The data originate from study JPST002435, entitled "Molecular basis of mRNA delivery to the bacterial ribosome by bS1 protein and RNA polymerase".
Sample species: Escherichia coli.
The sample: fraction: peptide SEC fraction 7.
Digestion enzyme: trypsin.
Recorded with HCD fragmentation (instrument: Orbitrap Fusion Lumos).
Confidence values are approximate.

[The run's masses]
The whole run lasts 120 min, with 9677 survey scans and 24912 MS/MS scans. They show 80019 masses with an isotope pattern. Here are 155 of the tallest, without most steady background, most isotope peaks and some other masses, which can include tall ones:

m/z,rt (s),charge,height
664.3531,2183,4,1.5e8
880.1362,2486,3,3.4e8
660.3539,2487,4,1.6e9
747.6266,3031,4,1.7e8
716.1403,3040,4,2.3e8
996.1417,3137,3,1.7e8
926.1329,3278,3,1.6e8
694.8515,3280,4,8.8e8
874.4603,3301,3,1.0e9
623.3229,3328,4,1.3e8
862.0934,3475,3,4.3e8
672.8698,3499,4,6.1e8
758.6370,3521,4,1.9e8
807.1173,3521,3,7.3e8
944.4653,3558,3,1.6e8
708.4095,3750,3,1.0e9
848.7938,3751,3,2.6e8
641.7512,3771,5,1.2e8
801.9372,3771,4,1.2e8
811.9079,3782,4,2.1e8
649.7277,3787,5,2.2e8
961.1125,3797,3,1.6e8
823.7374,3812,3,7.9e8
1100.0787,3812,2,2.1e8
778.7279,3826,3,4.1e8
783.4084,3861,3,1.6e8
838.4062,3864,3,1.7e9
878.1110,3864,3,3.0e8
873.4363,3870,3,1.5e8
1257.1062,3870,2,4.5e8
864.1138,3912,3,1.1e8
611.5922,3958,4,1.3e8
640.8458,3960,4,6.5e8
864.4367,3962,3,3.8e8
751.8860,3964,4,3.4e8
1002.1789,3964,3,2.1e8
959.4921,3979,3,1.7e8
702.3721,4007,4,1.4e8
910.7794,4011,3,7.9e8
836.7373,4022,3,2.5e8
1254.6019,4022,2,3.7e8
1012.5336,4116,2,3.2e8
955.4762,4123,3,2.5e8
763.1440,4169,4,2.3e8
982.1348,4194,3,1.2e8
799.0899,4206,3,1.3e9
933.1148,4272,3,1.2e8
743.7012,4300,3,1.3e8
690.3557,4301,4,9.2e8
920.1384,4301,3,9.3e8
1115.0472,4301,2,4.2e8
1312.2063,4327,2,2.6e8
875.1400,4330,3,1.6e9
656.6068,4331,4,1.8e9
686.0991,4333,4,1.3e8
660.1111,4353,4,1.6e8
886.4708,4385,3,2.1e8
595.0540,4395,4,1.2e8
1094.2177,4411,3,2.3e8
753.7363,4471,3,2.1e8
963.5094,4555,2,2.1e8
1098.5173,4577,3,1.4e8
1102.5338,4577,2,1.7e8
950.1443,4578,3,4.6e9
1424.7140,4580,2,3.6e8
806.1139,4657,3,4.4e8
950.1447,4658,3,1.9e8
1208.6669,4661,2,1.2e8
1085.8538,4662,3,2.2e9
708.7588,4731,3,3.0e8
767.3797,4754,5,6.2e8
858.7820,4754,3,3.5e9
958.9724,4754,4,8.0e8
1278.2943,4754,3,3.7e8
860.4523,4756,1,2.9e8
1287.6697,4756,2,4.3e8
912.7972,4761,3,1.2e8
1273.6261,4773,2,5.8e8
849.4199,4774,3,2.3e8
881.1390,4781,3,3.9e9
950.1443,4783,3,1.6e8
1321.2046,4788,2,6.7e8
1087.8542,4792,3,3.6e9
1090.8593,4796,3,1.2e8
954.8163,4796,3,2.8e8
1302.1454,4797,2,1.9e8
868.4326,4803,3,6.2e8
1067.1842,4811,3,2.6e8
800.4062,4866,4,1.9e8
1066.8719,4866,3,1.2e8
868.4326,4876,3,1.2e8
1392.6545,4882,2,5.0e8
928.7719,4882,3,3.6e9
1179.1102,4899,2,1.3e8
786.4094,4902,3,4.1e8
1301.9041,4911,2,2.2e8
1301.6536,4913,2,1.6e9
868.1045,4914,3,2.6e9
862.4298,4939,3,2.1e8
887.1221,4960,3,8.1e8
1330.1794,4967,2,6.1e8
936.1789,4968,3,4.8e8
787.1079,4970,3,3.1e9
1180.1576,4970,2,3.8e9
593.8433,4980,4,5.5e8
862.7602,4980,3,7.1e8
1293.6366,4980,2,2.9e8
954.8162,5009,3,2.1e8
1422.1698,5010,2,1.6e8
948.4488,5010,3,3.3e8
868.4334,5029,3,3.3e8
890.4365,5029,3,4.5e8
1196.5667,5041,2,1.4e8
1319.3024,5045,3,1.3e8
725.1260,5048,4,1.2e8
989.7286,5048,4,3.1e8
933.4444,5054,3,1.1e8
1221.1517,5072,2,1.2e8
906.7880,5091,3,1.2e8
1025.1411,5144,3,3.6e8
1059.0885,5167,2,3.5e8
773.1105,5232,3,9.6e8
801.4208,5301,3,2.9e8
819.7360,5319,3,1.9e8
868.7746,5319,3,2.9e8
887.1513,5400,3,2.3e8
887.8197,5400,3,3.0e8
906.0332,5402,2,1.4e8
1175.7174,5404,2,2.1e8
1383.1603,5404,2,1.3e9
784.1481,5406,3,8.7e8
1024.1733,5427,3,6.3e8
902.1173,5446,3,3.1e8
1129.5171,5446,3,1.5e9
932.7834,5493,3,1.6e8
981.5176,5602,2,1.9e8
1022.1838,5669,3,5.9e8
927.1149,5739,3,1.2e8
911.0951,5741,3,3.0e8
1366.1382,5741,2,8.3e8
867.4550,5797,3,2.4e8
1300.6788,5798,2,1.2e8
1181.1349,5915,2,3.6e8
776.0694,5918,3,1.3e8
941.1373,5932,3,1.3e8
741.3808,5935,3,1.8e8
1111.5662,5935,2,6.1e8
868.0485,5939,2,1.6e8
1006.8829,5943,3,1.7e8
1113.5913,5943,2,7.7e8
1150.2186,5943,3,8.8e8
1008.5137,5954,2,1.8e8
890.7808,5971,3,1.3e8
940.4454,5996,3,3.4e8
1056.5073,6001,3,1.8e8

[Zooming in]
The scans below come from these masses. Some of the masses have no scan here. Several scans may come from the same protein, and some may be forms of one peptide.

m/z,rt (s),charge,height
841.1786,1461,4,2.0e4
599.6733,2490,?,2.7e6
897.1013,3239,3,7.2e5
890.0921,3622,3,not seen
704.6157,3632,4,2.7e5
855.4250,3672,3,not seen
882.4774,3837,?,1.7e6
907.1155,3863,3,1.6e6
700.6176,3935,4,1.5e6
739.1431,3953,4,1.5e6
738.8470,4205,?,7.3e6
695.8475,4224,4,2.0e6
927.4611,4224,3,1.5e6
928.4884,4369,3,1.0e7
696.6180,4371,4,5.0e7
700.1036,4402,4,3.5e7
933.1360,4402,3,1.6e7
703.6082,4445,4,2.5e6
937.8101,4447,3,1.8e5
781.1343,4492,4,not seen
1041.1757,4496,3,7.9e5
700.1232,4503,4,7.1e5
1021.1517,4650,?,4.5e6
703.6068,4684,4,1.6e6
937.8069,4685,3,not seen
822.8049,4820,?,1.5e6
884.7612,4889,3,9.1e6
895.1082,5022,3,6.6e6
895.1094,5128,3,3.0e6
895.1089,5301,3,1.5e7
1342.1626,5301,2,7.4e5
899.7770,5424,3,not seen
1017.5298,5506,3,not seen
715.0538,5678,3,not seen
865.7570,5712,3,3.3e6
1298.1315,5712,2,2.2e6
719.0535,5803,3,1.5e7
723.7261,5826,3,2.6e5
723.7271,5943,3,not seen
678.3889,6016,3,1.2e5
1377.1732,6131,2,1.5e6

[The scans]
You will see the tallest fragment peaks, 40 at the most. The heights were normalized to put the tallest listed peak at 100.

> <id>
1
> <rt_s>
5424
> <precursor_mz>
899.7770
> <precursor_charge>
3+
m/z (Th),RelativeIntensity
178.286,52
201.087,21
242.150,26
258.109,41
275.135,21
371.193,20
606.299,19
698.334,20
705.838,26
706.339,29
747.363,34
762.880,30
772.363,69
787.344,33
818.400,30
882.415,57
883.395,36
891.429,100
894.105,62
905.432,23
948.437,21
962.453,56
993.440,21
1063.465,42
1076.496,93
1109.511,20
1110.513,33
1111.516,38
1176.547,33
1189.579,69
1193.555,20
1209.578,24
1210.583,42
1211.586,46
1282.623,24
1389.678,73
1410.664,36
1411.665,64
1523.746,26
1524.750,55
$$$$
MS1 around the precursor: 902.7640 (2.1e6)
Plausible peptides: not identified

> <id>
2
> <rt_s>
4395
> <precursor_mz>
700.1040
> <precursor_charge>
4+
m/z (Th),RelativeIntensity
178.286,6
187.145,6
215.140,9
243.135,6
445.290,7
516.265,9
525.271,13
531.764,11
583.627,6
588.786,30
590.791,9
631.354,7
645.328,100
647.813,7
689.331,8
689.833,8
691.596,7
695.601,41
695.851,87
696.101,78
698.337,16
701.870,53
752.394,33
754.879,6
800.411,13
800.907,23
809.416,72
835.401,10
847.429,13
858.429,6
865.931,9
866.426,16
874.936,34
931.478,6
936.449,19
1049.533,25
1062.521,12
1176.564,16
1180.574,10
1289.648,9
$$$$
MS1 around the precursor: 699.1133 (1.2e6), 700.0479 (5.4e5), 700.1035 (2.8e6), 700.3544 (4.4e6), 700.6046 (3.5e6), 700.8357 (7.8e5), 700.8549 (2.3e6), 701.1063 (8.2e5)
Plausible peptides:
* IEKDWYTLMNTIINGSASEADAARK (confidence 99%)
Fragment annotation: 215.140 a(2), 243.135 b(2), 445.290 y(4), 516.265 b(8)-H2O^2, 525.271 b(8)^2, 531.764 y(11)^2, 583.627 y(17)^3, 588.786 y(12)^2, 590.791 b(9)^2, 631.354 y(6), 645.328 y(13)^2, 647.813 b(10)^2, 689.331 b(11)-H2O^2, 689.833 b(11)-H2O^2 isotope, 695.601 precursor-H2O^4, 695.851 precursor-NH3^4, 696.101 precursor-NH3^4 isotope, 698.337 b(11)^2, 701.870 y(14)^2, 752.394 y(15)^2, 754.879 b(12)^2, 800.411 y(16)-H2O^2, 800.907 y(16)-NH3^2, 809.416 y(16)^2, 835.401 b(6), 847.429 y(8), 865.931 y(17)-H2O^2, 866.426 y(17)-NH3^2, 874.936 y(17)^2, 931.478 y(18)^2, 936.449 b(7), 1049.533 b(8), 1062.521 y(11), 1176.564 y(12), 1180.574 b(9), 1289.648 y(13)

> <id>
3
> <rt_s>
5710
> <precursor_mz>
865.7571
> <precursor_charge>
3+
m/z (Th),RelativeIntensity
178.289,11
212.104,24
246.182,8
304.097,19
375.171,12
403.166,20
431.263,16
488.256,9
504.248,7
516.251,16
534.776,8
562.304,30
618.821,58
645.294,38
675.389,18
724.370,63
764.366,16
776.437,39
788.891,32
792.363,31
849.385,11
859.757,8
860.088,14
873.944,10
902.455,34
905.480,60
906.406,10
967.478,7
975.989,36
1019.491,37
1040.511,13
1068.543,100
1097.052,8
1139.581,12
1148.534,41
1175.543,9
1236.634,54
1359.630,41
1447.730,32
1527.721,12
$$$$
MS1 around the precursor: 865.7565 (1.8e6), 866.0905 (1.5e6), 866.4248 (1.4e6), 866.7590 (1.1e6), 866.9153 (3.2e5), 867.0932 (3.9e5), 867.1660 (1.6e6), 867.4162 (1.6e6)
Plausible peptides:
* GMDVLEFGGIEPNPAYETLMNAVK (confidence 99%)
Fragment annotation: 212.104 PN internal, 246.182 y(2), 304.097 b(3), 375.171 a(4), 403.166 b(4), 431.263 y(4), 488.256 a(5), 516.251 b(5), 534.776 y(9)^2, 562.304 y(5), 618.821 y(11)^2, 645.294 b(6), 675.389 y(6), 724.370 y(13)^2, 764.366 a(7), 776.437 y(7), 788.891 y(14)^2, 792.363 b(7), 849.385 b(8), 859.757 precursor-H2O^3, 860.088 precursor-NH3^3, 873.944 y(16)^2, 902.455 y(17)^2, 905.480 y(8), 906.406 b(9), 967.478 y(18)-NH3^2, 975.989 y(18)^2, 1019.491 b(10), 1040.511 y(19)^2, 1068.543 y(9), 1097.052 y(20)^2, 1139.581 y(10), 1148.534 b(11), 1236.634 y(11), 1359.630 b(13), 1447.730 y(13), 1527.721 b(15)

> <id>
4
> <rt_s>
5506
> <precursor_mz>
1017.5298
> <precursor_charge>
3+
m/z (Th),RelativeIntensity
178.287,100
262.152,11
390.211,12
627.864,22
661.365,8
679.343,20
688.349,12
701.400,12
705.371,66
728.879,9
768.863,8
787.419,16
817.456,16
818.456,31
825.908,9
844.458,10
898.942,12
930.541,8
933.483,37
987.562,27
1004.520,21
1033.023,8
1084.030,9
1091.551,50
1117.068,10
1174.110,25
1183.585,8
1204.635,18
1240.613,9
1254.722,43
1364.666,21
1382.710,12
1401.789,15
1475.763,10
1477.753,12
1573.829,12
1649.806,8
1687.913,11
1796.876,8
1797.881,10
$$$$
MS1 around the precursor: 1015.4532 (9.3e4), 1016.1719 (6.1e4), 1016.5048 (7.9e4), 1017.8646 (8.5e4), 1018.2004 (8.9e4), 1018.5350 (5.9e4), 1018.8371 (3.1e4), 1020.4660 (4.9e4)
Plausible peptides:
* KFNQLATEIDNTVVLC[Carbamidomethyl]ISADLPFAQSR (confidence 90%)
Fragment annotation: 262.152 y(2), 390.211 b(3), 679.343 b(12)-H2O^2, 688.349 b(12)^2, 705.371 y(6), 728.879 b(13)-H2O^2, 787.419 b(14)^2, 818.456 y(7), 933.483 y(8), 1004.520 y(9), 1091.551 y(10), 1117.068 b(20)^2, 1204.635 y(11), 1364.666 y(12), 1477.753 y(13), 1573.829 b(14)

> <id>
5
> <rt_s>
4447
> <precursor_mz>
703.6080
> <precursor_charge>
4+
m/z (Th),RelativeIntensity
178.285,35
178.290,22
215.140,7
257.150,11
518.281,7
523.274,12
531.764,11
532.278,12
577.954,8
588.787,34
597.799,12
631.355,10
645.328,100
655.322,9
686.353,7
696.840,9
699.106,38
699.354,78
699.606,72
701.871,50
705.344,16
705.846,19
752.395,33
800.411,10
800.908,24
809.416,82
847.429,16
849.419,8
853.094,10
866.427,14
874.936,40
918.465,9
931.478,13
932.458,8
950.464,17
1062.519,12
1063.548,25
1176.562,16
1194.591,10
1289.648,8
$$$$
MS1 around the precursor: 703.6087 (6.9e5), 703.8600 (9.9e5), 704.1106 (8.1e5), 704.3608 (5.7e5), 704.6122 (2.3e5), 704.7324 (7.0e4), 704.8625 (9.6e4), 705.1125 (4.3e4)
Relative to scan 2, the neutral mass is about 14.02 Da heavier. Shared peaks include scan 2's y(12)^2, y(13), y(13)^2, y(14)^2, y(15)^2, y(16)^2, y(17)^2 and y(18)^2. Shifted by that mass, divided by the ion's charge: scan 2's b(2) to 257.150, b(6) to 849.419, b(7) to 950.464, b(8) to 1063.548, b(8)^2 to 532.278.
Plausible peptides:
* IE[Methyl]KDWYTLMNTIINGSASEADAARK (confidence 85%)
Fragment annotation: 215.140 TL internal, 257.150 b(2), 523.274 b(8)-H2O^2, 531.764 y(11)^2, 532.278 b(8)^2, 588.787 y(12)^2, 597.799 b(9)^2, 631.355 y(6), 645.328 y(13)^2, 686.353 b(5), 699.106 precursor-H2O^4, 699.354 precursor-NH3^4, 699.606 precursor-NH3^4 isotope, 701.871 y(14)^2, 705.344 b(11)^2, 705.846 b(11)^2 isotope, 752.395 y(15)^2, 800.411 y(16)-H2O^2, 800.908 y(16)-NH3^2, 809.416 y(16)^2, 847.429 y(8), 849.419 b(6), 874.936 y(17)^2, 918.465 y(9), 931.478 y(18)^2, 932.458 b(7)-H2O, 950.464 b(7), 1062.519 y(11), 1063.548 b(8), 1176.562 y(12), 1194.591 b(9), 1289.648 y(13)

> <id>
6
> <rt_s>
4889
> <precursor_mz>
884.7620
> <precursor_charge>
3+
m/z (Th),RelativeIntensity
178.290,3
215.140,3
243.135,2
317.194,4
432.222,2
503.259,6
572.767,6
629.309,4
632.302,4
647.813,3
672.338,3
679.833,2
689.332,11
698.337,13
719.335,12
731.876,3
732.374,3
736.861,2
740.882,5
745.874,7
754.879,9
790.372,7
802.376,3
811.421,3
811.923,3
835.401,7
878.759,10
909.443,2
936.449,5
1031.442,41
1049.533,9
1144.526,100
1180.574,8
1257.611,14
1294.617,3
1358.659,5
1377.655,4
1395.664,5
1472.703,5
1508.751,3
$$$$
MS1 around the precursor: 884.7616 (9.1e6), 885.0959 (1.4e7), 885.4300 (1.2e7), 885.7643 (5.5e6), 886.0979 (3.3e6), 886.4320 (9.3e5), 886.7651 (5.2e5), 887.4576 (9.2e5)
Relative to scan 2, the neutral mass is about 145.12 Da lighter. Shared peaks include that scan's b(2), b(6), b(7), b(8), b(9), b(10)^2, b(11)^2 and b(12)^2. Moved by the same mass, divided by the ion's charge: scan 2's y(12) to 1031.442 (y(11) here), y(13) to 1144.526 (y(12) here), y(13)^2 to 572.767 (y(12)^2 here), y(14)^2 to 629.309 (y(13)^2 here), y(15)^2 to 679.833 (y(14)^2 here).
Plausible peptides:
* IEKDWYTLMNTIIN[Ammonia-loss]GSASEADAAR (confidence 70%)
Fragment annotation: 215.140 a(2), 243.135 b(2), 317.194 y(3), 432.222 y(4), 503.259 y(5), 572.767 y(12)^2, 629.309 y(13)^2, 632.302 y(6), 647.813 b(10)^2, 672.338 b(5), 679.833 y(14)^2, 689.332 b(11)-H2O^2, 698.337 b(11)^2, 719.335 y(7), 736.861 y(15)^2, 745.874 b(12)-H2O^2, 754.879 b(12)^2, 790.372 y(8), 802.376 y(16)^2, 811.421 b(13)^2, 811.923 b(13)^2 isotope, 835.401 b(6), 878.759 precursor-H2O^3, 909.443 y(18)^2, 936.449 b(7), 1031.442 y(11), 1049.533 b(8), 1144.526 y(12), 1180.574 b(9), 1257.611 y(13), 1294.617 b(10), 1358.659 y(14), 1377.655 b(11)-H2O, 1395.664 b(11), 1472.703 y(15), 1508.751 b(12)

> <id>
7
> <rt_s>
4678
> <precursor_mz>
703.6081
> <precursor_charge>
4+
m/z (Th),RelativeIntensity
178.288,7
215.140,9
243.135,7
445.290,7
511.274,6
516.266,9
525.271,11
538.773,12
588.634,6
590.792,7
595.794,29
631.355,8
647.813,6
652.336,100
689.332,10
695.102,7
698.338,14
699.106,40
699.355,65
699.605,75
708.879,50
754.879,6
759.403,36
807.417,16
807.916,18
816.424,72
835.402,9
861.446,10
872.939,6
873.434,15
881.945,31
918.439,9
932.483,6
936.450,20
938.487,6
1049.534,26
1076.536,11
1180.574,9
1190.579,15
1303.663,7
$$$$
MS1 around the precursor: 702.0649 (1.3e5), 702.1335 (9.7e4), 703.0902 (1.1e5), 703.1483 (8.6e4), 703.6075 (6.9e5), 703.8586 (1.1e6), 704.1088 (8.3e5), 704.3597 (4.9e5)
Against scan 2, this peptide measures about 14.02 Da heavier. Recurring here: that scan's b(8)^2, b(9), b(9)^2, b(10)^2, b(11)^2, b(12)^2, y(4) and y(6). Moved by the same mass, divided by the ion's charge: scan 2's y(8) to 861.446, y(11) to 1076.536, y(11)^2 to 538.773, y(12) to 1190.579, y(12)^2 to 595.794.
Plausible peptides:
* IEKDWYTLMNTIINGSASE[Methyl]ADAARK (confidence 85%)
Fragment annotation: 215.140 a(2), 243.135 b(2), 445.290 y(4), 516.266 b(8)-H2O^2, 525.271 b(8)^2, 538.773 y(11)^2, 590.792 b(9)^2, 595.794 y(12)^2, 631.355 y(6), 647.813 b(10)^2, 652.336 y(13)^2, 689.332 b(11)-H2O^2, 698.338 b(11)^2, 699.106 precursor-H2O^4, 699.355 precursor-NH3^4, 699.605 precursor-NH3^4 isotope, 708.879 y(14)^2, 754.879 b(12)^2, 759.403 y(15)^2, 807.417 y(16)-H2O^2, 807.916 y(16)-NH3^2, 816.424 y(16)^2, 835.402 b(6), 861.446 y(8), 872.939 y(17)-H2O^2, 873.434 y(17)-NH3^2, 881.945 y(17)^2, 918.439 b(7)-H2O, 932.483 y(9), 936.450 b(7), 938.487 y(18)^2, 1049.534 b(8), 1076.536 y(11), 1180.574 b(9), 1190.579 y(12), 1303.663 y(13)

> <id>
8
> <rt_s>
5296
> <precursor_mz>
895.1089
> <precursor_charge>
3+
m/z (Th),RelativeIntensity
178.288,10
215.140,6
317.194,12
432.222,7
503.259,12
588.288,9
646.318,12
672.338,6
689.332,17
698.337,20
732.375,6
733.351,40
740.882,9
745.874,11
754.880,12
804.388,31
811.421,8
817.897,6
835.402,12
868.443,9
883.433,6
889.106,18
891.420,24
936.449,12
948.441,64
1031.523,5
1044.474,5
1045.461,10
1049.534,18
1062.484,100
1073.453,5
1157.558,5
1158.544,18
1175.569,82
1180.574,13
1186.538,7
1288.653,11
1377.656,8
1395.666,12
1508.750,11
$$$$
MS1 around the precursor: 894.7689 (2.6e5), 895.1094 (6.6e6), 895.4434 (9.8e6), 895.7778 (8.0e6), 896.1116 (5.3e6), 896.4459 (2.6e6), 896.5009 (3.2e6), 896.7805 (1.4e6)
Against scan 7, the neutral mass is about 128.10 Da lighter. Shared peaks include that scan's b(6), b(7), b(8), b(9), b(11)^2 and b(12)^2. Shifted by that mass: that scan's y(4) to 317.194 (y(3) here), y(6) to 503.259 (y(5) here), y(8) to 733.351 (y(7) here), y(9) to 804.388 (y(8) here), y(11) to 948.441 (y(10) here).
Plausible peptides:
* IEKDWYTLMNTIINGSASE[Methyl]ADAAR (confidence 90%)
Fragment annotation: 215.140 a(2), 317.194 y(3), 432.222 y(4), 503.259 y(5), 588.288 y(12)^2, 646.318 y(6), 672.338 b(5), 689.332 b(11)-H2O^2, 698.337 b(11)^2, 733.351 y(7), 745.874 b(12)-H2O^2, 754.880 b(12)^2, 804.388 y(8), 811.421 b(13)^2, 817.897 y(16)^2, 835.402 b(6), 868.443 b(14)^2, 889.106 precursor-H2O^3, 891.420 y(9), 936.449 b(7), 948.441 y(10), 1031.523 b(8)-H2O, 1044.474 y(11)-H2O, 1045.461 y(11)-NH3, 1049.534 b(8), 1062.484 y(11), 1157.558 y(12)-H2O, 1158.544 y(12)-NH3, 1175.569 y(12), 1180.574 b(9), 1288.653 y(13), 1377.656 b(11)-H2O, 1395.666 b(11), 1508.750 b(12)

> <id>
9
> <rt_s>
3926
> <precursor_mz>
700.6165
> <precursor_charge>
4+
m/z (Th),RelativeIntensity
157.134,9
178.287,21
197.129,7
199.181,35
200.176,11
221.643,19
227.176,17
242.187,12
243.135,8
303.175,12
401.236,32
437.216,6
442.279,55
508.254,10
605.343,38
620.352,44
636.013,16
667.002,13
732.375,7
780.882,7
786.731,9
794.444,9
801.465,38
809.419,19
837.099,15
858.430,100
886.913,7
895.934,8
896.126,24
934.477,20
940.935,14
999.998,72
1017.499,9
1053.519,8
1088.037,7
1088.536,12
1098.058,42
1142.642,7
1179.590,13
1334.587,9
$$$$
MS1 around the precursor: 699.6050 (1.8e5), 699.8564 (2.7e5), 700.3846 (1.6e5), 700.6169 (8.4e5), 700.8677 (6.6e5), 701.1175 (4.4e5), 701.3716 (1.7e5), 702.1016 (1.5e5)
Plausible peptides:
* IIM[Oxidation]EYLDERFPHPPLMPVYPVAR (confidence 99%)
Fragment annotation: 197.129 PV internal, 199.181 a(2), 221.643 y(4)^2, 227.176 b(2), 303.175 y(5)^2, 401.236 y(7)^2, 442.279 y(4), 605.343 y(5), 620.352 y(11)^2, 636.013 y(16)^3, 667.002 b(16)^3, 732.375 b(18)^3, 780.882 b(12)^2, 786.731 b(19)^3, 801.465 y(7), 809.419 y(20)^3, 858.430 y(21)^3, 896.126 y(22)^3, 934.477 b(15)^2, 999.998 b(16)^2, 1098.058 b(18)^2, 1142.642 y(10)

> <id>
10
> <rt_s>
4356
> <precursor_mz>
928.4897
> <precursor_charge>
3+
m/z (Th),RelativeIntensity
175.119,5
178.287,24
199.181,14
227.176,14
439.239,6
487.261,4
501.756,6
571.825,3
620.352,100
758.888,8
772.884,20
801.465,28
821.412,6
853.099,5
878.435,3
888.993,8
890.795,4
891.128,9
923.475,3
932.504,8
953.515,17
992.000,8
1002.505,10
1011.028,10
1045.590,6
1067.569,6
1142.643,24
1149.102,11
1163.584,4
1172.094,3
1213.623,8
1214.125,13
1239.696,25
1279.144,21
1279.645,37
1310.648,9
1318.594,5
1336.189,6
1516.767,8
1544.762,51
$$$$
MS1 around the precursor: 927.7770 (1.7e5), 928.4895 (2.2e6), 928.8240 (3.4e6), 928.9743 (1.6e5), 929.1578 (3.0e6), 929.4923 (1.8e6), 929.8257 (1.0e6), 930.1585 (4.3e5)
Against scan 9, this peptide measures about 15.99 Da lighter. Recurring here: that scan's b(2), y(7), y(10) and y(11)^2. Shifted by that mass, divided by the ion's charge: scan 9's b(12)^2 to 772.884, b(16)^2 to 992.000, y(21)^3 to 853.099, y(22)^3 to 890.795.
Plausible peptides:
* IIMEYLDERFPHPPLMPVYPVAR (confidence 99%)
Fragment annotation: 175.119 y(1), 199.181 a(2), 227.176 b(2), 439.239 PPLM internal, 487.261 b(4), 571.825 y(10)^2, 620.352 y(11)^2, 772.884 b(12)^2, 801.465 y(7), 821.412 b(13)^2, 853.099 y(21)^3, 878.435 b(7), 888.993 y(15)^2, 890.795 y(22)^3, 891.128 y(22)^3 isotope, 932.504 y(8), 953.515 y(16)^2, 992.000 b(16)^2, 1011.028 y(17)^2, 1045.590 y(9), 1067.569 y(18)^2, 1142.643 y(10), 1149.102 y(19)^2, 1163.584 b(9), 1213.623 y(20)^2, 1214.125 y(20)^2 isotope, 1239.696 y(11), 1279.144 y(21)^2, 1279.645 y(21)^2 isotope, 1310.648 b(10), 1516.767 a(12), 1544.762 b(12)

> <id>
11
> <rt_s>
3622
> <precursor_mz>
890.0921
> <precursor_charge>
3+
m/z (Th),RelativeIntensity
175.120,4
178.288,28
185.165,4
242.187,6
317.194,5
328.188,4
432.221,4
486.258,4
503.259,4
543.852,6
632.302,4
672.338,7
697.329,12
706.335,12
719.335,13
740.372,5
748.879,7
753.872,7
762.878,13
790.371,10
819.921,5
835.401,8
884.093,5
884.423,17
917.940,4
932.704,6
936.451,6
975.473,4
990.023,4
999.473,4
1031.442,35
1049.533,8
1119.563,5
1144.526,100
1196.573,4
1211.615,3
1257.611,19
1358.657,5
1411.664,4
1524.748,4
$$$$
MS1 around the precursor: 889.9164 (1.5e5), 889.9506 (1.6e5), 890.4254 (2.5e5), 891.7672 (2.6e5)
Relative to scan 8, this peptide measures about 15.05 Da lighter. The peaks in common include that scan's b(5), b(6), b(7), b(8), y(3), y(4) and y(5).
Plausible peptides:
* IEKDWYTLM[Oxidation]NTIIN[Ammonia-loss]GSASEADAAR (confidence 70%)
Fragment annotation: 175.120 y(1), 317.194 y(3), 432.221 y(4), 486.258 b(4), 503.259 y(5), 632.302 y(6), 672.338 b(5), 697.329 b(11)-H2O^2, 706.335 b(11)^2, 719.335 y(7), 753.872 b(12)-H2O^2, 762.878 b(12)^2, 790.371 y(8), 835.401 b(6), 884.093 precursor-H2O^3, 884.423 precursor-NH3^3, 936.451 b(7), 975.473 b(17)^2, 1031.442 y(11), 1049.533 b(8), 1144.526 y(12), 1196.573 b(9), 1257.611 y(13), 1358.657 y(14), 1411.664 b(11), 1524.748 b(12)

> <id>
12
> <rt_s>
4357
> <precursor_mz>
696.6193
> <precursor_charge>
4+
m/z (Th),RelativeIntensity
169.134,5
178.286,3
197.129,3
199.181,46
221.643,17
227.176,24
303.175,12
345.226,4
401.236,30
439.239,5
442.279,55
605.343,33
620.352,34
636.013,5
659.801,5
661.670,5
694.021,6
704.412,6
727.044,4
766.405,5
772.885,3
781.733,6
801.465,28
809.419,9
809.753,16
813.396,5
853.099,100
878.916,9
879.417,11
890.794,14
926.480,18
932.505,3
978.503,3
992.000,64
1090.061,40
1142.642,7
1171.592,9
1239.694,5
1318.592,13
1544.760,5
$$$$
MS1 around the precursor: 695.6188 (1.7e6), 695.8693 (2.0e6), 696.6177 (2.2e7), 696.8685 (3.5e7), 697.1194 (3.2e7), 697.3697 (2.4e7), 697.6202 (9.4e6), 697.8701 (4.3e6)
Same neutral mass as scan 10, at another charge and at about the same time. Shared peaks include that scan's b(16)^2, y(7), y(8), y(10), y(11), y(11)^2, y(21)^3 and y(22)^3.
Plausible peptides:
* IIMEYLDERFPHPPLMPVYPVAR (confidence 99%)
Fragment annotation: 169.134 PV-CO internal, 197.129 PV internal, 199.181 a(2), 221.643 y(4)^2, 227.176 b(2), 303.175 y(5)^2, 345.226 y(3), 401.236 y(7)^2, 439.239 PPLM internal, 442.279 y(4), 605.343 y(5), 620.352 y(11)^2, 636.013 y(16)^3, 661.670 b(16)^3, 694.021 b(17)^3, 704.412 y(6), 727.044 b(18)^3, 766.405 y(19)^3, 772.885 b(12)^2, 801.465 y(7), 809.419 y(20)^3, 809.753 y(20)^3 isotope, 853.099 y(21)^3, 890.794 y(22)^3, 926.480 b(15)^2, 932.505 y(8), 992.000 b(16)^2, 1090.061 b(18)^2, 1142.642 y(10), 1171.592 b(19)^2, 1239.694 y(11), 1544.760 b(12)

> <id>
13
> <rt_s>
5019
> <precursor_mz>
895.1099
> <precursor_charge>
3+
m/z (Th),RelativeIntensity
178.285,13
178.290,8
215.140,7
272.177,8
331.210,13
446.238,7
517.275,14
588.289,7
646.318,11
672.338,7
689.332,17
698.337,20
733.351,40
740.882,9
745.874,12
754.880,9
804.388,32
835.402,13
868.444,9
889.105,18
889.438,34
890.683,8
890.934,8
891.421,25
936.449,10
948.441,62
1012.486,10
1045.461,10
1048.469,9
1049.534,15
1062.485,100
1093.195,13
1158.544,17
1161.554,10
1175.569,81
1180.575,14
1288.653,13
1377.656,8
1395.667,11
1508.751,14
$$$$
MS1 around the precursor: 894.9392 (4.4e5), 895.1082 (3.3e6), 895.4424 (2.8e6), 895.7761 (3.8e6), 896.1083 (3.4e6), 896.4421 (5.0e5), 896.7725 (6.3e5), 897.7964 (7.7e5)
The same precursor as scan 8, but 5 min earlier. A modification may sit on another residue here, which would move the fragments between the two sites. The peaks in common include that scan's y(7), y(8), y(9), y(10), y(11), y(12), y(12)^2 and y(13).
Plausible peptides:
* IEKDWYTLMNTIINGSASEADAAR[Methyl] (confidence 70%)
* IEKDWYTLMNTIINGSASEAD[Methyl]AAR (confidence 15%)
Fragment annotation, taking the likeliest candidate: 215.140 a(2), 331.210 y(3), 446.238 y(4), 517.275 y(5), 588.289 y(12)^2, 646.318 y(6), 672.338 b(5), 689.332 b(11)-H2O^2, 698.337 b(11)^2, 733.351 y(7), 745.874 b(12)-H2O^2, 754.880 b(12)^2, 804.388 y(8), 835.402 b(6), 868.444 b(14)^2, 889.105 precursor-H2O^3, 889.438 precursor-NH3^3, 891.421 y(9), 936.449 b(7), 948.441 y(10), 1045.461 y(11)-NH3, 1049.534 b(8), 1062.485 y(11), 1158.544 y(12)-NH3, 1175.569 y(12), 1180.575 b(9), 1288.653 y(13), 1377.656 b(11)-H2O, 1395.667 b(11), 1508.751 b(12)

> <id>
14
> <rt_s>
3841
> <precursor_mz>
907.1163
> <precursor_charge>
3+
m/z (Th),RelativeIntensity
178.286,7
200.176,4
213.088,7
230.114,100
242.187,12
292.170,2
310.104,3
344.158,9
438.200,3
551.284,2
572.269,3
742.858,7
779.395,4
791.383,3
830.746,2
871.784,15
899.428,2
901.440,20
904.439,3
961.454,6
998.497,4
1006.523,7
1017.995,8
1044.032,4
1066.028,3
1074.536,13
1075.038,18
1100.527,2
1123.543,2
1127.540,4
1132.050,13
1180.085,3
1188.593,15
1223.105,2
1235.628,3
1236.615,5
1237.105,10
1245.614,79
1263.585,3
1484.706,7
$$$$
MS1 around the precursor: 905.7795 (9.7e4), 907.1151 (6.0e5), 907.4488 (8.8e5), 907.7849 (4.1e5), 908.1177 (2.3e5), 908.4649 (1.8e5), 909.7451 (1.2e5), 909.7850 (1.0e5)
Plausible peptides:
* GVSFEIEHVEKDNPPQDLIDLNPN (confidence 99%)
Fragment annotation: 213.088 y(2)-NH3, 230.114 y(2), 344.158 y(3), 438.200 PPQD internal, 551.284 PPQDL internal, 572.269 y(5), 742.858 b(13)^2, 791.383 b(14)^2, 899.428 b(8), 901.440 precursor-NH3^3, 961.454 b(17)^2, 998.497 b(9), 1017.995 b(18)^2, 1066.028 b(19)-NH3^2, 1074.536 b(19)^2, 1075.038 b(19)^2 isotope, 1123.543 b(20)-NH3^2, 1127.540 b(10), 1132.050 b(20)^2, 1180.085 b(21)-NH3^2, 1188.593 b(21)^2, 1235.628 y(11), 1236.615 b(22)-H2O^2, 1237.105 b(22)-NH3^2, 1245.614 b(22)^2, 1484.706 b(13)

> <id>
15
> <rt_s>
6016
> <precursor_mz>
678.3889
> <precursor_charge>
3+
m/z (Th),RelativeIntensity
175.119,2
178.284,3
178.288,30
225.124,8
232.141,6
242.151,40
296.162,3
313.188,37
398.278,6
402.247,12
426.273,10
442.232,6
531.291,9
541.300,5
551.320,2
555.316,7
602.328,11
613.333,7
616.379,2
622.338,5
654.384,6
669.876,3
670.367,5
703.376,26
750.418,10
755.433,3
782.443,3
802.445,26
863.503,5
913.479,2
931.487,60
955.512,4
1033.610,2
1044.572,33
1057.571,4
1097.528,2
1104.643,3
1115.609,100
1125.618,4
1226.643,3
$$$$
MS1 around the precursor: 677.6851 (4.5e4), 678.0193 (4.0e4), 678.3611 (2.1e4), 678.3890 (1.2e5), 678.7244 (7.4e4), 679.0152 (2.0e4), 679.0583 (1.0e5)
Plausible peptides:
* AEQVLQLFAGLIAQYIQK (confidence 90%)
Fragment annotation: 541.300 b(5), 551.320 y(4), 750.418 y(6), 782.443 b(7), 863.503 y(7), 1033.610 y(9), 1057.571 b(10), 1104.643 y(10)

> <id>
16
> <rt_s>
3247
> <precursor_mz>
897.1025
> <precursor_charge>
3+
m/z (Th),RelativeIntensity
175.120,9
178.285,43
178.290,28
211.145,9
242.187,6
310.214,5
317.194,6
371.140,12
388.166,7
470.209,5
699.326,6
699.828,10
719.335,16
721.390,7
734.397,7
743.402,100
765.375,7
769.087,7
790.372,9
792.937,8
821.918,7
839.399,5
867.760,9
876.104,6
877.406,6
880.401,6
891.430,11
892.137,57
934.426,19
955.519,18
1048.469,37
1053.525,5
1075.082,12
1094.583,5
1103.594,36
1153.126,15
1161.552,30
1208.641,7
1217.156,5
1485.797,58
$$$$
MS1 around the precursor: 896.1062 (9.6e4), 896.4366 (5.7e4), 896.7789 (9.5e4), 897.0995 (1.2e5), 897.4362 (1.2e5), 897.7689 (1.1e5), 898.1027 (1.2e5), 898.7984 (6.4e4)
Plausible peptides:
* IEKDW[Trp->Kynurenin]YTLM[Oxidation]NTIINGSASEADAAR (confidence 35%)
Fragment annotation: 175.120 y(1), 317.194 y(3), 699.326 b(11)-H2O^2, 699.828 b(11)-H2O^2 isotope, 719.335 y(7), 790.372 y(8), 839.399 b(6), 877.406 y(9), 891.430 precursor-NH3^3, 934.426 y(10), 1048.469 y(11), 1053.525 b(8), 1161.552 y(12)

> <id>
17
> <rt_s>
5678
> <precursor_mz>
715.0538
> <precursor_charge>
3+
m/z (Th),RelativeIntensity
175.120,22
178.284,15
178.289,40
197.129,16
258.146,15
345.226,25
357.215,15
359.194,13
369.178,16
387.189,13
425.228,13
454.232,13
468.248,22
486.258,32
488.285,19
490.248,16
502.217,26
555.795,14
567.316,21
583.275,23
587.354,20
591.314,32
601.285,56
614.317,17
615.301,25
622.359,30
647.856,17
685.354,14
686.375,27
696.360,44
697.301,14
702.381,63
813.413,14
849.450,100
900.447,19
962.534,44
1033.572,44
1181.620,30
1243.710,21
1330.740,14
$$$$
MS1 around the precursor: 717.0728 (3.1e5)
Plausible peptides:
* TAAELQAQSPLALFDELGLR (confidence 99%)
Fragment annotation: 175.120 y(1), 345.226 y(3), 425.228 y(7)^2, 468.248 b(5)-H2O, 486.258 b(5), 587.354 y(5), 614.317 b(6), 622.359 y(11)^2, 685.354 b(7), 702.381 y(6), 813.413 b(8), 849.450 y(7), 900.447 b(9), 962.534 y(8), 1033.572 y(9), 1181.620 b(12), 1243.710 y(11), 1330.740 y(12)

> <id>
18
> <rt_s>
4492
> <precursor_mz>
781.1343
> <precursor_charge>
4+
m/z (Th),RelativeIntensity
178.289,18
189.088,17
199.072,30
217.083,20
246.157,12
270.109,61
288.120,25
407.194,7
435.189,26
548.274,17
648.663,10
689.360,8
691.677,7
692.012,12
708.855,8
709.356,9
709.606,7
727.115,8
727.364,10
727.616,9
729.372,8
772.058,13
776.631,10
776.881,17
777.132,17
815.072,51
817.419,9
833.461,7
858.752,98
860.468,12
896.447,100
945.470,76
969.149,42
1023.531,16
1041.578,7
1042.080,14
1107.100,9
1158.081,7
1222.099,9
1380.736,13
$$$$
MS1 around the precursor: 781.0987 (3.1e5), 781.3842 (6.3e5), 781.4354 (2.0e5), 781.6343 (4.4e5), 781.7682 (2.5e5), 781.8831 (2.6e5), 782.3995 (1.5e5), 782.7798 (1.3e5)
Plausible peptides:
* DTAFLMEQLELREELDEIEQAKDEAR (confidence 99%)
Fragment annotation: 189.088 a(2), 199.072 b(2)-H2O, 217.083 b(2), 246.157 y(2), 270.109 b(3)-H2O, 288.120 b(3), 407.194 a(4), 435.189 b(4), 548.274 b(5), 648.663 y(16)^3, 689.360 y(6), 691.677 y(17)^3, 692.012 y(17)^3 isotope, 708.855 y(12)^2, 709.356 y(23)^4, 709.606 y(23)^4 isotope, 727.115 y(24)^4, 727.364 y(24)^4 isotope, 727.616 y(24)^4 2nd isotope, 729.372 y(18)^3, 772.058 y(19)^3, 776.631 precursor-H2O^4, 776.881 precursor-NH3^4, 777.132 precursor-NH3^4 isotope, 815.072 y(20)^3, 817.419 y(7), 858.752 y(21)^3, 896.447 y(22)^3, 945.470 y(23)^3, 969.149 y(24)^3, 1222.099 y(20)^2

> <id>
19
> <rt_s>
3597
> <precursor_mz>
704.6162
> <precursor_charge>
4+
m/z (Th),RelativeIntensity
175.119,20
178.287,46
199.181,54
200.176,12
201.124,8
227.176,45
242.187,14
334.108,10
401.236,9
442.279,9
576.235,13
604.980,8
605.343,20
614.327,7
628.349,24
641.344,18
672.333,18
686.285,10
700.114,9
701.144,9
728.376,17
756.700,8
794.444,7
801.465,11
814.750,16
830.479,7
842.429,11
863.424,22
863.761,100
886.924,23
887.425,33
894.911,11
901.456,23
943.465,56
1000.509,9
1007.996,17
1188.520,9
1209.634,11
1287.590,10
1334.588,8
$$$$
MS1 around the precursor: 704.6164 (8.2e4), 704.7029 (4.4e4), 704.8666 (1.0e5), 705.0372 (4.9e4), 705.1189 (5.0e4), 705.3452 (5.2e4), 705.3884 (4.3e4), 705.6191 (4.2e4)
Relative to scan 9, this peptide measures about 16.00 Da heavier. Recurring here: that scan's b(2), y(4), y(5), y(7) and y(7)^2. Shifted by that mass, divided by the ion's charge: scan 9's b(16)^2 to 1007.996, b(16)^3 to 672.333, y(11)^2 to 628.349, y(16)^3 to 641.344, y(20)^3 to 814.750.
Plausible peptides:
* IIM[Oxidation]EYLDERFPHPPLM[Oxidation]PVYPVAR (confidence 90%)
Fragment annotation: 175.119 y(1), 199.181 a(2), 227.176 b(2), 401.236 y(7)^2, 442.279 y(4), 605.343 y(5), 628.349 y(11)^2, 641.344 y(16)^3, 672.333 b(16)^3, 700.114 precursor-H2O^4, 801.465 y(7), 814.750 y(20)^3, 863.761 y(21)^3, 901.456 y(22)^3, 1007.996 b(16)^2

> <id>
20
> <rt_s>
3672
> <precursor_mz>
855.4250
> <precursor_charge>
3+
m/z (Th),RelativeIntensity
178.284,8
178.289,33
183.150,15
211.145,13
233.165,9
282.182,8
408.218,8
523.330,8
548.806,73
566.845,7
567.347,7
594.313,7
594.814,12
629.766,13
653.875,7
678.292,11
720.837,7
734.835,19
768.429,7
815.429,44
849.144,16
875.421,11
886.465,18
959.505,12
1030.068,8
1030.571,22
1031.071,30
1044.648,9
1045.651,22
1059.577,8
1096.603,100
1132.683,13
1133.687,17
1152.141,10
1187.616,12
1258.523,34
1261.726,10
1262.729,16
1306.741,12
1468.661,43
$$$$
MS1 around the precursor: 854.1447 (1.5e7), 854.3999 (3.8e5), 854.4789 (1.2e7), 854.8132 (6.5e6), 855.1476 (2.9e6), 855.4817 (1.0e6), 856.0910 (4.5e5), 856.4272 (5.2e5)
Plausible peptides:
* IHLDASMSC[Carbamidomethyl]AGDPIPLAPETVAE[Methyl]R (confidence 20%)
* IHLDASMSC[Carbamidomethyl]AGDPIPLAPE[Methyl]TVAER (confidence 20%)
Fragment annotation, taking the likeliest candidate: 183.150 PI-CO internal, 211.145 PI internal, 282.182 PLA internal, 408.218 y(7)^2, 548.806 y(10)^2, 629.766 b(12)^2, 653.875 y(12)^2, 678.292 b(13)^2, 734.835 b(14)^2, 815.429 y(7), 875.421 b(17)^2, 886.465 y(8), 1096.603 y(10), 1258.523 b(12), 1306.741 y(12), 1468.661 b(14)

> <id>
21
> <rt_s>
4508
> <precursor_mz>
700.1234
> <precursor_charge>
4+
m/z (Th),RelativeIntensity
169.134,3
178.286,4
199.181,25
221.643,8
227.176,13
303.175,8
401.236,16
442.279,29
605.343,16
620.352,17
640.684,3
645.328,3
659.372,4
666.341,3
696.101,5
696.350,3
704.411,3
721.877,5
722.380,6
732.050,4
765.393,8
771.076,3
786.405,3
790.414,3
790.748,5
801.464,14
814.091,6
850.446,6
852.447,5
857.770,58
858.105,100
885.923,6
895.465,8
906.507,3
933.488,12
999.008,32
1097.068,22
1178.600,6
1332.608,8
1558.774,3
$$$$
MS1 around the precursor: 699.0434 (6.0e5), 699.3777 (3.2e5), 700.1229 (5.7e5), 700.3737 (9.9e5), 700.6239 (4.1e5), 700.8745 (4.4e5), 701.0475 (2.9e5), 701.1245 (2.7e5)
Plausible peptides:
* IIMEYLDE[Methyl]RFPHPPLMPVYPVAR (confidence 30%)
* IIME[Methyl]YLDERFPHPPLMPVYPVAR (confidence 30%)
* IIMEYLDER[Methyl]FPHPPLMPVYPVAR (confidence 15%)
* IIMEYLD[Methyl]ERFPHPPLMPVYPVAR (confidence 15%)
Fragment annotation, taking the likeliest candidate: 199.181 a(2), 221.643 y(4)^2, 227.176 b(2), 303.175 y(5)^2, 401.236 y(7)^2, 442.279 y(4), 605.343 y(5), 620.352 y(11)^2, 640.684 y(16)^3, 666.341 b(16)^3, 704.411 y(6), 771.076 y(19)^3, 801.464 y(7), 814.091 y(20)^3, 857.770 y(21)^3, 858.105 y(21)^3 isotope, 895.465 y(22)^3, 933.488 b(15)^2, 999.008 b(16)^2, 1097.068 b(18)^2, 1178.600 b(19)^2, 1558.774 b(12)

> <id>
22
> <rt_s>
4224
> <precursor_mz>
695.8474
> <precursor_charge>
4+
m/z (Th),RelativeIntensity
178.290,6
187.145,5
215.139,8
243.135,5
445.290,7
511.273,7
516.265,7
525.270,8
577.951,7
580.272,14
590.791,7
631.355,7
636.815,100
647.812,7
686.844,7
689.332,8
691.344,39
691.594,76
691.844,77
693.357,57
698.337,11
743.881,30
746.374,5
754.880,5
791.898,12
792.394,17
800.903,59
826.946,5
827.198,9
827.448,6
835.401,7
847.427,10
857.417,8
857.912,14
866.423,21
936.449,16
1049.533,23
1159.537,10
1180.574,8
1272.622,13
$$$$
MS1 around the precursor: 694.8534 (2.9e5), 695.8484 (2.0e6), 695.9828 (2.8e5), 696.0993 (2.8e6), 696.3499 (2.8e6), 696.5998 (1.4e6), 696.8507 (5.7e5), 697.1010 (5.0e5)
Against scan 2, this peptide measures about 17.03 Da lighter. Shared peaks include scan 2's b(9), b(9)^2, b(10)^2, b(11)^2, b(12)^2, y(4), y(6) and y(8). Moved by the same mass, divided by the ion's charge: that scan's y(12) to 1159.537, y(12)^2 to 580.272, y(13) to 1272.622, y(13)^2 to 636.815, y(14)^2 to 693.357.
Plausible peptides:
* IEKDWYTLMNTIIN[Ammonia-loss]GSASEADAARK (confidence 70%)
Fragment annotation: 215.139 a(2), 243.135 b(2), 445.290 y(4), 516.265 b(8)-H2O^2, 525.270 b(8)^2, 577.951 y(17)^3, 580.272 y(12)^2, 590.791 b(9)^2, 631.355 y(6), 636.815 y(13)^2, 647.812 b(10)^2, 689.332 b(11)-H2O^2, 691.344 precursor-H2O^4, 691.594 precursor-NH3^4, 691.844 precursor-NH3^4 isotope, 693.357 y(14)^2, 698.337 b(11)^2, 743.881 y(15)^2, 754.880 b(12)^2, 791.898 y(16)-H2O^2, 792.394 y(16)-NH3^2, 800.903 y(16)^2, 835.401 b(6), 847.427 y(8), 857.417 y(17)-H2O^2, 857.912 y(17)-NH3^2, 866.423 y(17)^2, 936.449 b(7), 1049.533 b(8), 1159.537 y(12), 1180.574 b(9), 1272.622 y(13)

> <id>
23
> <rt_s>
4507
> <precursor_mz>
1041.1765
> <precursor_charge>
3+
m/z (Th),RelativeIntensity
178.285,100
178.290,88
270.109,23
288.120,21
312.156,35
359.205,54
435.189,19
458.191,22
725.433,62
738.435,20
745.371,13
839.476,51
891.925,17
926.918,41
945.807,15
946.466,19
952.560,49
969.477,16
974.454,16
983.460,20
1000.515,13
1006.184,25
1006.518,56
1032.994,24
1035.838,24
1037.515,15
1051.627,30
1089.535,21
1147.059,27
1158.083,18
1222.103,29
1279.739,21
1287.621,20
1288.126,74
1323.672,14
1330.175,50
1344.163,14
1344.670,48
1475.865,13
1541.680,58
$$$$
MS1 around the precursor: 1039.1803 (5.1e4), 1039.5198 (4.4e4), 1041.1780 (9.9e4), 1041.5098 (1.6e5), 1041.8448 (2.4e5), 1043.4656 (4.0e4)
The same neutral mass as scan 18, in a different charge state and at about the same time. Shared peaks include that scan's b(3), b(4) and y(20)^2.
Plausible peptides:
* DTAFLMEQLELREELDEIEQAKDEAR (confidence 60%)
Fragment annotation: 270.109 b(3)-H2O, 288.120 b(3), 435.189 b(4), 946.466 y(8), 1222.103 y(20)^2, 1287.621 y(21)^2, 1344.163 y(22)^2

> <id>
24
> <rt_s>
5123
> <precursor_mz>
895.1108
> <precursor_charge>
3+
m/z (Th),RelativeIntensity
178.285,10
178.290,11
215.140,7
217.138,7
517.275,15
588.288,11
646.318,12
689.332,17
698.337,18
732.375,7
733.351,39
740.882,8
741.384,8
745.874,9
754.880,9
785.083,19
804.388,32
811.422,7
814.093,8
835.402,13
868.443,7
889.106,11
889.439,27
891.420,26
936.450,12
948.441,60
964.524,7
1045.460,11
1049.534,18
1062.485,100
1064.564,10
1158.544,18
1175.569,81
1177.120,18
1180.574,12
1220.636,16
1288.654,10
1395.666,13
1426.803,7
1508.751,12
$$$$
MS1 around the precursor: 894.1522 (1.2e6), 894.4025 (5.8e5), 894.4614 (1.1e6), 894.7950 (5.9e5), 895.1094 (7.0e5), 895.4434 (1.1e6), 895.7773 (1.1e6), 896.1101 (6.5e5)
Plausible peptides: no reliable match

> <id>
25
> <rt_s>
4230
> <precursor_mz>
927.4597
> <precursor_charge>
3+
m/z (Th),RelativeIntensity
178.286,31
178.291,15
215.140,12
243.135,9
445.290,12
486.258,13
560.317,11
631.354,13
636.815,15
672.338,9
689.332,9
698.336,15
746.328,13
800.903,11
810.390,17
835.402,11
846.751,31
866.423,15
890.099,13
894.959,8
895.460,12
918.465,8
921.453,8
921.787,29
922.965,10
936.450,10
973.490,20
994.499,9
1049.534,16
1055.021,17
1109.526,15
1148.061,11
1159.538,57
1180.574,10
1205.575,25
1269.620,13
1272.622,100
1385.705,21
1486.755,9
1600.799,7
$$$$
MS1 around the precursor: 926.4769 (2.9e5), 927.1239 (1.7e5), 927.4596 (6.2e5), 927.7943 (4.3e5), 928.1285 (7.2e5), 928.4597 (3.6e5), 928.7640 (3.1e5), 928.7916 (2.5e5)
Compared with scan 2, this peptide measures about 17.03 Da lighter. The peaks in common include that scan's b(2), b(6), b(7), b(8), b(9), b(11)^2, y(4) and y(6). Moved by the same mass, divided by the ion's charge: that scan's y(12) to 1159.538, y(13) to 1272.622, y(13)^2 to 636.815, y(16)^2 to 800.903, y(17)^2 to 866.423.
Plausible peptides:
* IEKDWYTLMNTIIN[Ammonia-loss]GSASEADAARK (confidence 70%)
Fragment annotation: 215.140 a(2), 243.135 b(2), 445.290 y(4), 486.258 b(4), 560.317 y(5), 631.354 y(6), 636.815 y(13)^2, 672.338 b(5), 689.332 b(11)-H2O^2, 698.336 b(11)^2, 800.903 y(16)^2, 835.402 b(6), 846.751 y(23)^3, 866.423 y(17)^2, 918.465 y(9), 921.453 precursor-H2O^3, 921.787 precursor-NH3^3, 922.965 y(18)^2, 936.450 b(7), 973.490 y(19)^2, 1049.534 b(8), 1055.021 y(20)^2, 1148.061 y(21)^2, 1159.538 y(12), 1180.574 b(9), 1205.575 y(22)^2, 1269.620 y(23)^2, 1272.622 y(13), 1385.705 y(14), 1486.755 y(15), 1600.799 y(16)

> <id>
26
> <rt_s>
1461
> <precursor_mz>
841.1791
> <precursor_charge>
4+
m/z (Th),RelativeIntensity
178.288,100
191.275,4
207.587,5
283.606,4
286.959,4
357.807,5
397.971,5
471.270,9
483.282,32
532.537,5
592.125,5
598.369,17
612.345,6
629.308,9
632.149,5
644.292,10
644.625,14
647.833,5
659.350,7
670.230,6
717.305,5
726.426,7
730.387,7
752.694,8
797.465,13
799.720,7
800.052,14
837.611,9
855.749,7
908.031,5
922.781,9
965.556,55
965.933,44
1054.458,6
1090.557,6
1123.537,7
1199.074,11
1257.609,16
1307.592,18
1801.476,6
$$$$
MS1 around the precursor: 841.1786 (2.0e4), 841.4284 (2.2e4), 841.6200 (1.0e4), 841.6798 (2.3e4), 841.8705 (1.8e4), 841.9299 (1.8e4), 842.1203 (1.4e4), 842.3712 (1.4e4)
Plausible peptides: not identified

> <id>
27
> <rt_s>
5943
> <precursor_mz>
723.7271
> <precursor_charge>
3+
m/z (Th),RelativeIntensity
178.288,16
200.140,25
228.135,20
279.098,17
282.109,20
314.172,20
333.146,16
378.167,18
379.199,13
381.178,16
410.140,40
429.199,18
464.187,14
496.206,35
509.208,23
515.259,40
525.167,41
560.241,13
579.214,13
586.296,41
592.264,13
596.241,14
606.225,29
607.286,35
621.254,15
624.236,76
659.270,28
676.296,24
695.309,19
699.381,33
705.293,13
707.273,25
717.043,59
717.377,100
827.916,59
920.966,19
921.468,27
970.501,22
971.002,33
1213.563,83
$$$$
Plausible peptides:
* EAIFALAQIEQE[Methyl]LIAPENR (confidence 15%)
* EAIFALAQIE[Methyl]QELIAPENR (confidence 15%)
Fragment annotation, taking the likeliest candidate: 314.172 b(3), 515.259 y(4), 586.296 y(5), 699.381 y(6)

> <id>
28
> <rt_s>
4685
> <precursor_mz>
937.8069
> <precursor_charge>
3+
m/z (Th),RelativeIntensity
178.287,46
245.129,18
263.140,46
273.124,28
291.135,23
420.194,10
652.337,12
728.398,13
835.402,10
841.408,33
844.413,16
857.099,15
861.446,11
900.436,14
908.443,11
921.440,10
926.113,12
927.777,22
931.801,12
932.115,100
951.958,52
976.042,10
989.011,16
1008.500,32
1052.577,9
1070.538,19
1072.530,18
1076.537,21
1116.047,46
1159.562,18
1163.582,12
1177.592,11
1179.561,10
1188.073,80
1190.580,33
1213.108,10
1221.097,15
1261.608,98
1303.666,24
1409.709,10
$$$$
Plausible peptides:
* IEKDWYTLMNTIINGSASE[Methyl]ADAARK (confidence 20%)
* IEKDWYTLMNTIINGSASEADAAR[Methyl]K (confidence 10%)
* IEKDWYTLMNTIINGSASEAD[Methyl]AARK (confidence 10%)
Fragment annotation, taking the likeliest candidate: 652.337 y(13)^2, 835.402 b(6), 844.413 y(8)-NH3, 857.099 y(23)^3, 861.446 y(8), 931.801 precursor-H2O^3, 989.011 y(19)^2, 1070.538 y(20)^2, 1076.537 y(11), 1163.582 y(21)^2, 1190.580 y(12), 1221.097 y(22)^2, 1303.666 y(13)

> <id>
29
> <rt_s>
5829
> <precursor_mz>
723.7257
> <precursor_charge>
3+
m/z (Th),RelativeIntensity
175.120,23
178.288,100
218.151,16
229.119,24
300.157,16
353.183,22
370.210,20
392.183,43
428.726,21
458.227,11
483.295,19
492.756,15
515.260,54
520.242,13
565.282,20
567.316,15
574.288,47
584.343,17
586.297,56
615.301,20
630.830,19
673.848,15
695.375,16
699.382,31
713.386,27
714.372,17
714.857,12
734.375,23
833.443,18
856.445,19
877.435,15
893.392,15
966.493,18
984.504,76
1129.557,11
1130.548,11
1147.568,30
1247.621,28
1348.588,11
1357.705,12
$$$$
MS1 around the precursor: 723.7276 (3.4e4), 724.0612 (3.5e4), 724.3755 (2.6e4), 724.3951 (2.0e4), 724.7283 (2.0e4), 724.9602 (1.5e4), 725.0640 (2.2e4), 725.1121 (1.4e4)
Plausible peptides:
* E[Methyl]AIFALAQIEQELIAPENR (confidence 20%)
* EAIFALAQIE[Methyl]QELIAPENR (confidence 5%)
* EAIFALAQIEQE[Methyl]LIAPENR (confidence 5%)
Fragment annotation, taking the likeliest candidate: 175.120 y(1), 515.260 y(4), 586.297 y(5), 699.382 y(6), 1357.705 b(12)

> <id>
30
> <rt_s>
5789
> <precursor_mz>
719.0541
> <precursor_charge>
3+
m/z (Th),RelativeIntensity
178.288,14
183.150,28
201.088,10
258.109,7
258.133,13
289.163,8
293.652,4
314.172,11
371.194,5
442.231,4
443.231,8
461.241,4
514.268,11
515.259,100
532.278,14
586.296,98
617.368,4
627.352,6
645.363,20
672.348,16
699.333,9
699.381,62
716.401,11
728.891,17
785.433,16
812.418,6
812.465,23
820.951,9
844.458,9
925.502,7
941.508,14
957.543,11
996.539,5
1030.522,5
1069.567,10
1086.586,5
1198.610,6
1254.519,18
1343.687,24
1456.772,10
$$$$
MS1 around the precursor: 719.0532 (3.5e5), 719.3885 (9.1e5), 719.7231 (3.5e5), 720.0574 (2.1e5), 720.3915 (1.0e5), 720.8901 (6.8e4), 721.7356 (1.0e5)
Plausible peptides:
* EAIFALAQIEQELIAPENR (confidence 99%)
Fragment annotation: 201.088 b(2), 258.109 EQ internal, 258.133 y(4)^2, 289.163 y(2), 293.652 y(5)^2, 314.172 b(3), 371.194 QIE internal, 442.231 AQIE internal, 443.231 b(4)-H2O, 461.241 b(4), 514.268 b(5)-H2O, 515.259 y(4), 532.278 b(5), 586.296 y(5), 617.368 a(6), 627.352 b(6)-H2O, 645.363 b(6), 699.381 y(6), 716.401 b(7), 812.465 y(7), 844.458 b(8), 941.508 y(8), 957.543 b(9), 1069.567 y(9), 1086.586 b(10), 1198.610 y(10), 1343.687 b(12), 1456.772 b(13)

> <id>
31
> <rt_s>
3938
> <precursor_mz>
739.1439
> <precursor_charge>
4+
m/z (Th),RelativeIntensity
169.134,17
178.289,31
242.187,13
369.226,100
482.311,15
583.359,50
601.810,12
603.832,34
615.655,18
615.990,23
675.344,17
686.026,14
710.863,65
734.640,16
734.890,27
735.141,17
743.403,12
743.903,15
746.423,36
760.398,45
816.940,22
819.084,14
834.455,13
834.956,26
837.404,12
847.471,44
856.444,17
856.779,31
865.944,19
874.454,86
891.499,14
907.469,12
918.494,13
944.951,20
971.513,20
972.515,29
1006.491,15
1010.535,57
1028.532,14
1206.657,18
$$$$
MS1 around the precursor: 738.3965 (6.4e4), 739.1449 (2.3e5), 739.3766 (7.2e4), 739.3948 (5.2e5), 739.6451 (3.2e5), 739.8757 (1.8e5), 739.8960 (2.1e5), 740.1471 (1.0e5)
Plausible peptides:
* QAFHSAHVQPVFAVLDPVYTYTLPPR (confidence 99%)
Fragment annotation: 369.226 y(3), 482.311 y(4), 583.359 y(5), 601.810 b(11)^2, 603.832 y(10)^2, 615.655 b(17)^3, 615.990 b(17)^3 isotope, 675.344 b(12)^2, 710.863 b(13)^2, 734.640 precursor-H2O^4, 734.890 precursor-NH3^4, 735.141 precursor-NH3^4 isotope, 746.423 y(6), 760.398 b(14)^2, 816.940 b(15)^2, 847.471 y(7), 865.944 b(16)-NH3^2, 874.454 b(16)^2, 972.515 b(18)^2, 1006.491 b(9), 1010.535 y(8), 1206.657 y(10)

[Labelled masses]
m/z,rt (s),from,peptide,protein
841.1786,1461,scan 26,unlabelled,-
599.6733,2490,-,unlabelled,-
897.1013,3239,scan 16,IEKDW[Trp->Kynurenin]YTLM[Oxidation]NTIINGSASEADAAR (only a guess),"sspA, if the peptide is right"
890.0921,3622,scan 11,IEKDWYTLM[Oxidation]NTIIN[Ammonia-loss]GSASEADAAR (uncertain),"sspA, if the peptide is right"
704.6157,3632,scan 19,IIM[Oxidation]EYLDERFPHPPLM[Oxidation]PVYPVAR,sspA
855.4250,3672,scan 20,IHLDASMSC[Carbamidomethyl]AGDPIPLAPETVAE[Methyl]R (only a guess),"gatZ, if the peptide is right"
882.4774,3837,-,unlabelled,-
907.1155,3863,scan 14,GVSFEIEHVEKDNPPQDLIDLNPN,sspA
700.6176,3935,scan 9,IIM[Oxidation]EYLDERFPHPPLMPVYPVAR,sspA
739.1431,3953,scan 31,QAFHSAHVQPVFAVLDPVYTYTLPPR,yqhD
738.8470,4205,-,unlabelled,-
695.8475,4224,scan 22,IEKDWYTLMNTIIN[Ammonia-loss]GSASEADAARK (uncertain),"sspA, if the peptide is right"
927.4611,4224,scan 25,IEKDWYTLMNTIIN[Ammonia-loss]GSASEADAARK (uncertain),"sspA, if the peptide is right"
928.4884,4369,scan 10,IIMEYLDERFPHPPLMPVYPVAR,sspA
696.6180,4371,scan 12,IIMEYLDERFPHPPLMPVYPVAR,sspA
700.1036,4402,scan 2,IEKDWYTLMNTIINGSASEADAARK,sspA
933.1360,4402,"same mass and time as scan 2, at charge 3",IEKDWYTLMNTIINGSASEADAARK,sspA
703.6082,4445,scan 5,IE[Methyl]KDWYTLMNTIINGSASEADAARK,sspA
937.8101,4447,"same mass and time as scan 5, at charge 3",IE[Methyl]KDWYTLMNTIINGSASEADAARK,sspA
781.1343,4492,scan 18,DTAFLMEQLELREELDEIEQAKDEAR,hscB
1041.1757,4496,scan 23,DTAFLMEQLELREELDEIEQAKDEAR (uncertain),"hscB, if the peptide is right"
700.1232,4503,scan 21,IIMEYLDE[Methyl]RFPHPPLMPVYPVAR (site uncertain),sspA
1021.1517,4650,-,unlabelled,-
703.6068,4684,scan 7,IEKDWYTLMNTIINGSASE[Methyl]ADAARK,sspA
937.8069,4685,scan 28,IEKDWYTLMNTIINGSASE[Methyl]ADAARK (only a guess),"sspA, if the peptide is right"
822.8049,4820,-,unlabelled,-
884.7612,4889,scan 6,IEKDWYTLMNTIIN[Ammonia-loss]GSASEADAAR (uncertain),"sspA, if the peptide is right"
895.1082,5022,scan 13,IEKDWYTLMNTIINGSASEADAAR[Methyl] (site uncertain),sspA
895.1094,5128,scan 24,unlabelled,-
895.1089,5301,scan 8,IEKDWYTLMNTIINGSASE[Methyl]ADAAR,sspA
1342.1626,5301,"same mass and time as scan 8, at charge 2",IEKDWYTLMNTIINGSASE[Methyl]ADAAR,sspA
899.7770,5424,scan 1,unlabelled,-
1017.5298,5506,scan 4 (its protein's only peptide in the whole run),KFNQLATEIDNTVVLC[Carbamidomethyl]ISADLPFAQSR,tpx (rests on one peptide)
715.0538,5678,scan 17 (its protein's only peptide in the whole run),TAAELQAQSPLALFDELGLR,csdE (rests on one peptide)
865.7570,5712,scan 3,GMDVLEFGGIEPNPAYETLMNAVK,yqhD
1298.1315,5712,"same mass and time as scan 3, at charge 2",GMDVLEFGGIEPNPAYETLMNAVK,yqhD
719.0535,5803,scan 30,EAIFALAQIEQELIAPENR,gatZ
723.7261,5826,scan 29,E[Methyl]AIFALAQIEQELIAPENR (only a guess),"gatZ, if the peptide is right"
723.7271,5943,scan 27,EAIFALAQIEQE[Methyl]LIAPENR (only a guess),"gatZ, if the peptide is right"
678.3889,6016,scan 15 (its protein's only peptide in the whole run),AEQVLQLFAGLIAQYIQK,dgcP (rests on one peptide)
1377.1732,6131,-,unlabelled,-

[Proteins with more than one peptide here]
- Scans 2, 5, 7, 8, 9, 10, 12, 13, 14, 19 and 21: 4 peptides of Stringent starvation protein A (sspA, P0ACA5). These scans cover residues 33-56, 74-96 and 106-130 of its 212 residues. Scans 6, 11, 16, 22, 25 and 28 may belong here too.
- Scans 3 and 31: 2 peptides of NADPH-dependent aldehyde reductase YqhD (yqhD, Q46856). These scans cover residues 56-79 and 161-186 of its 387 residues.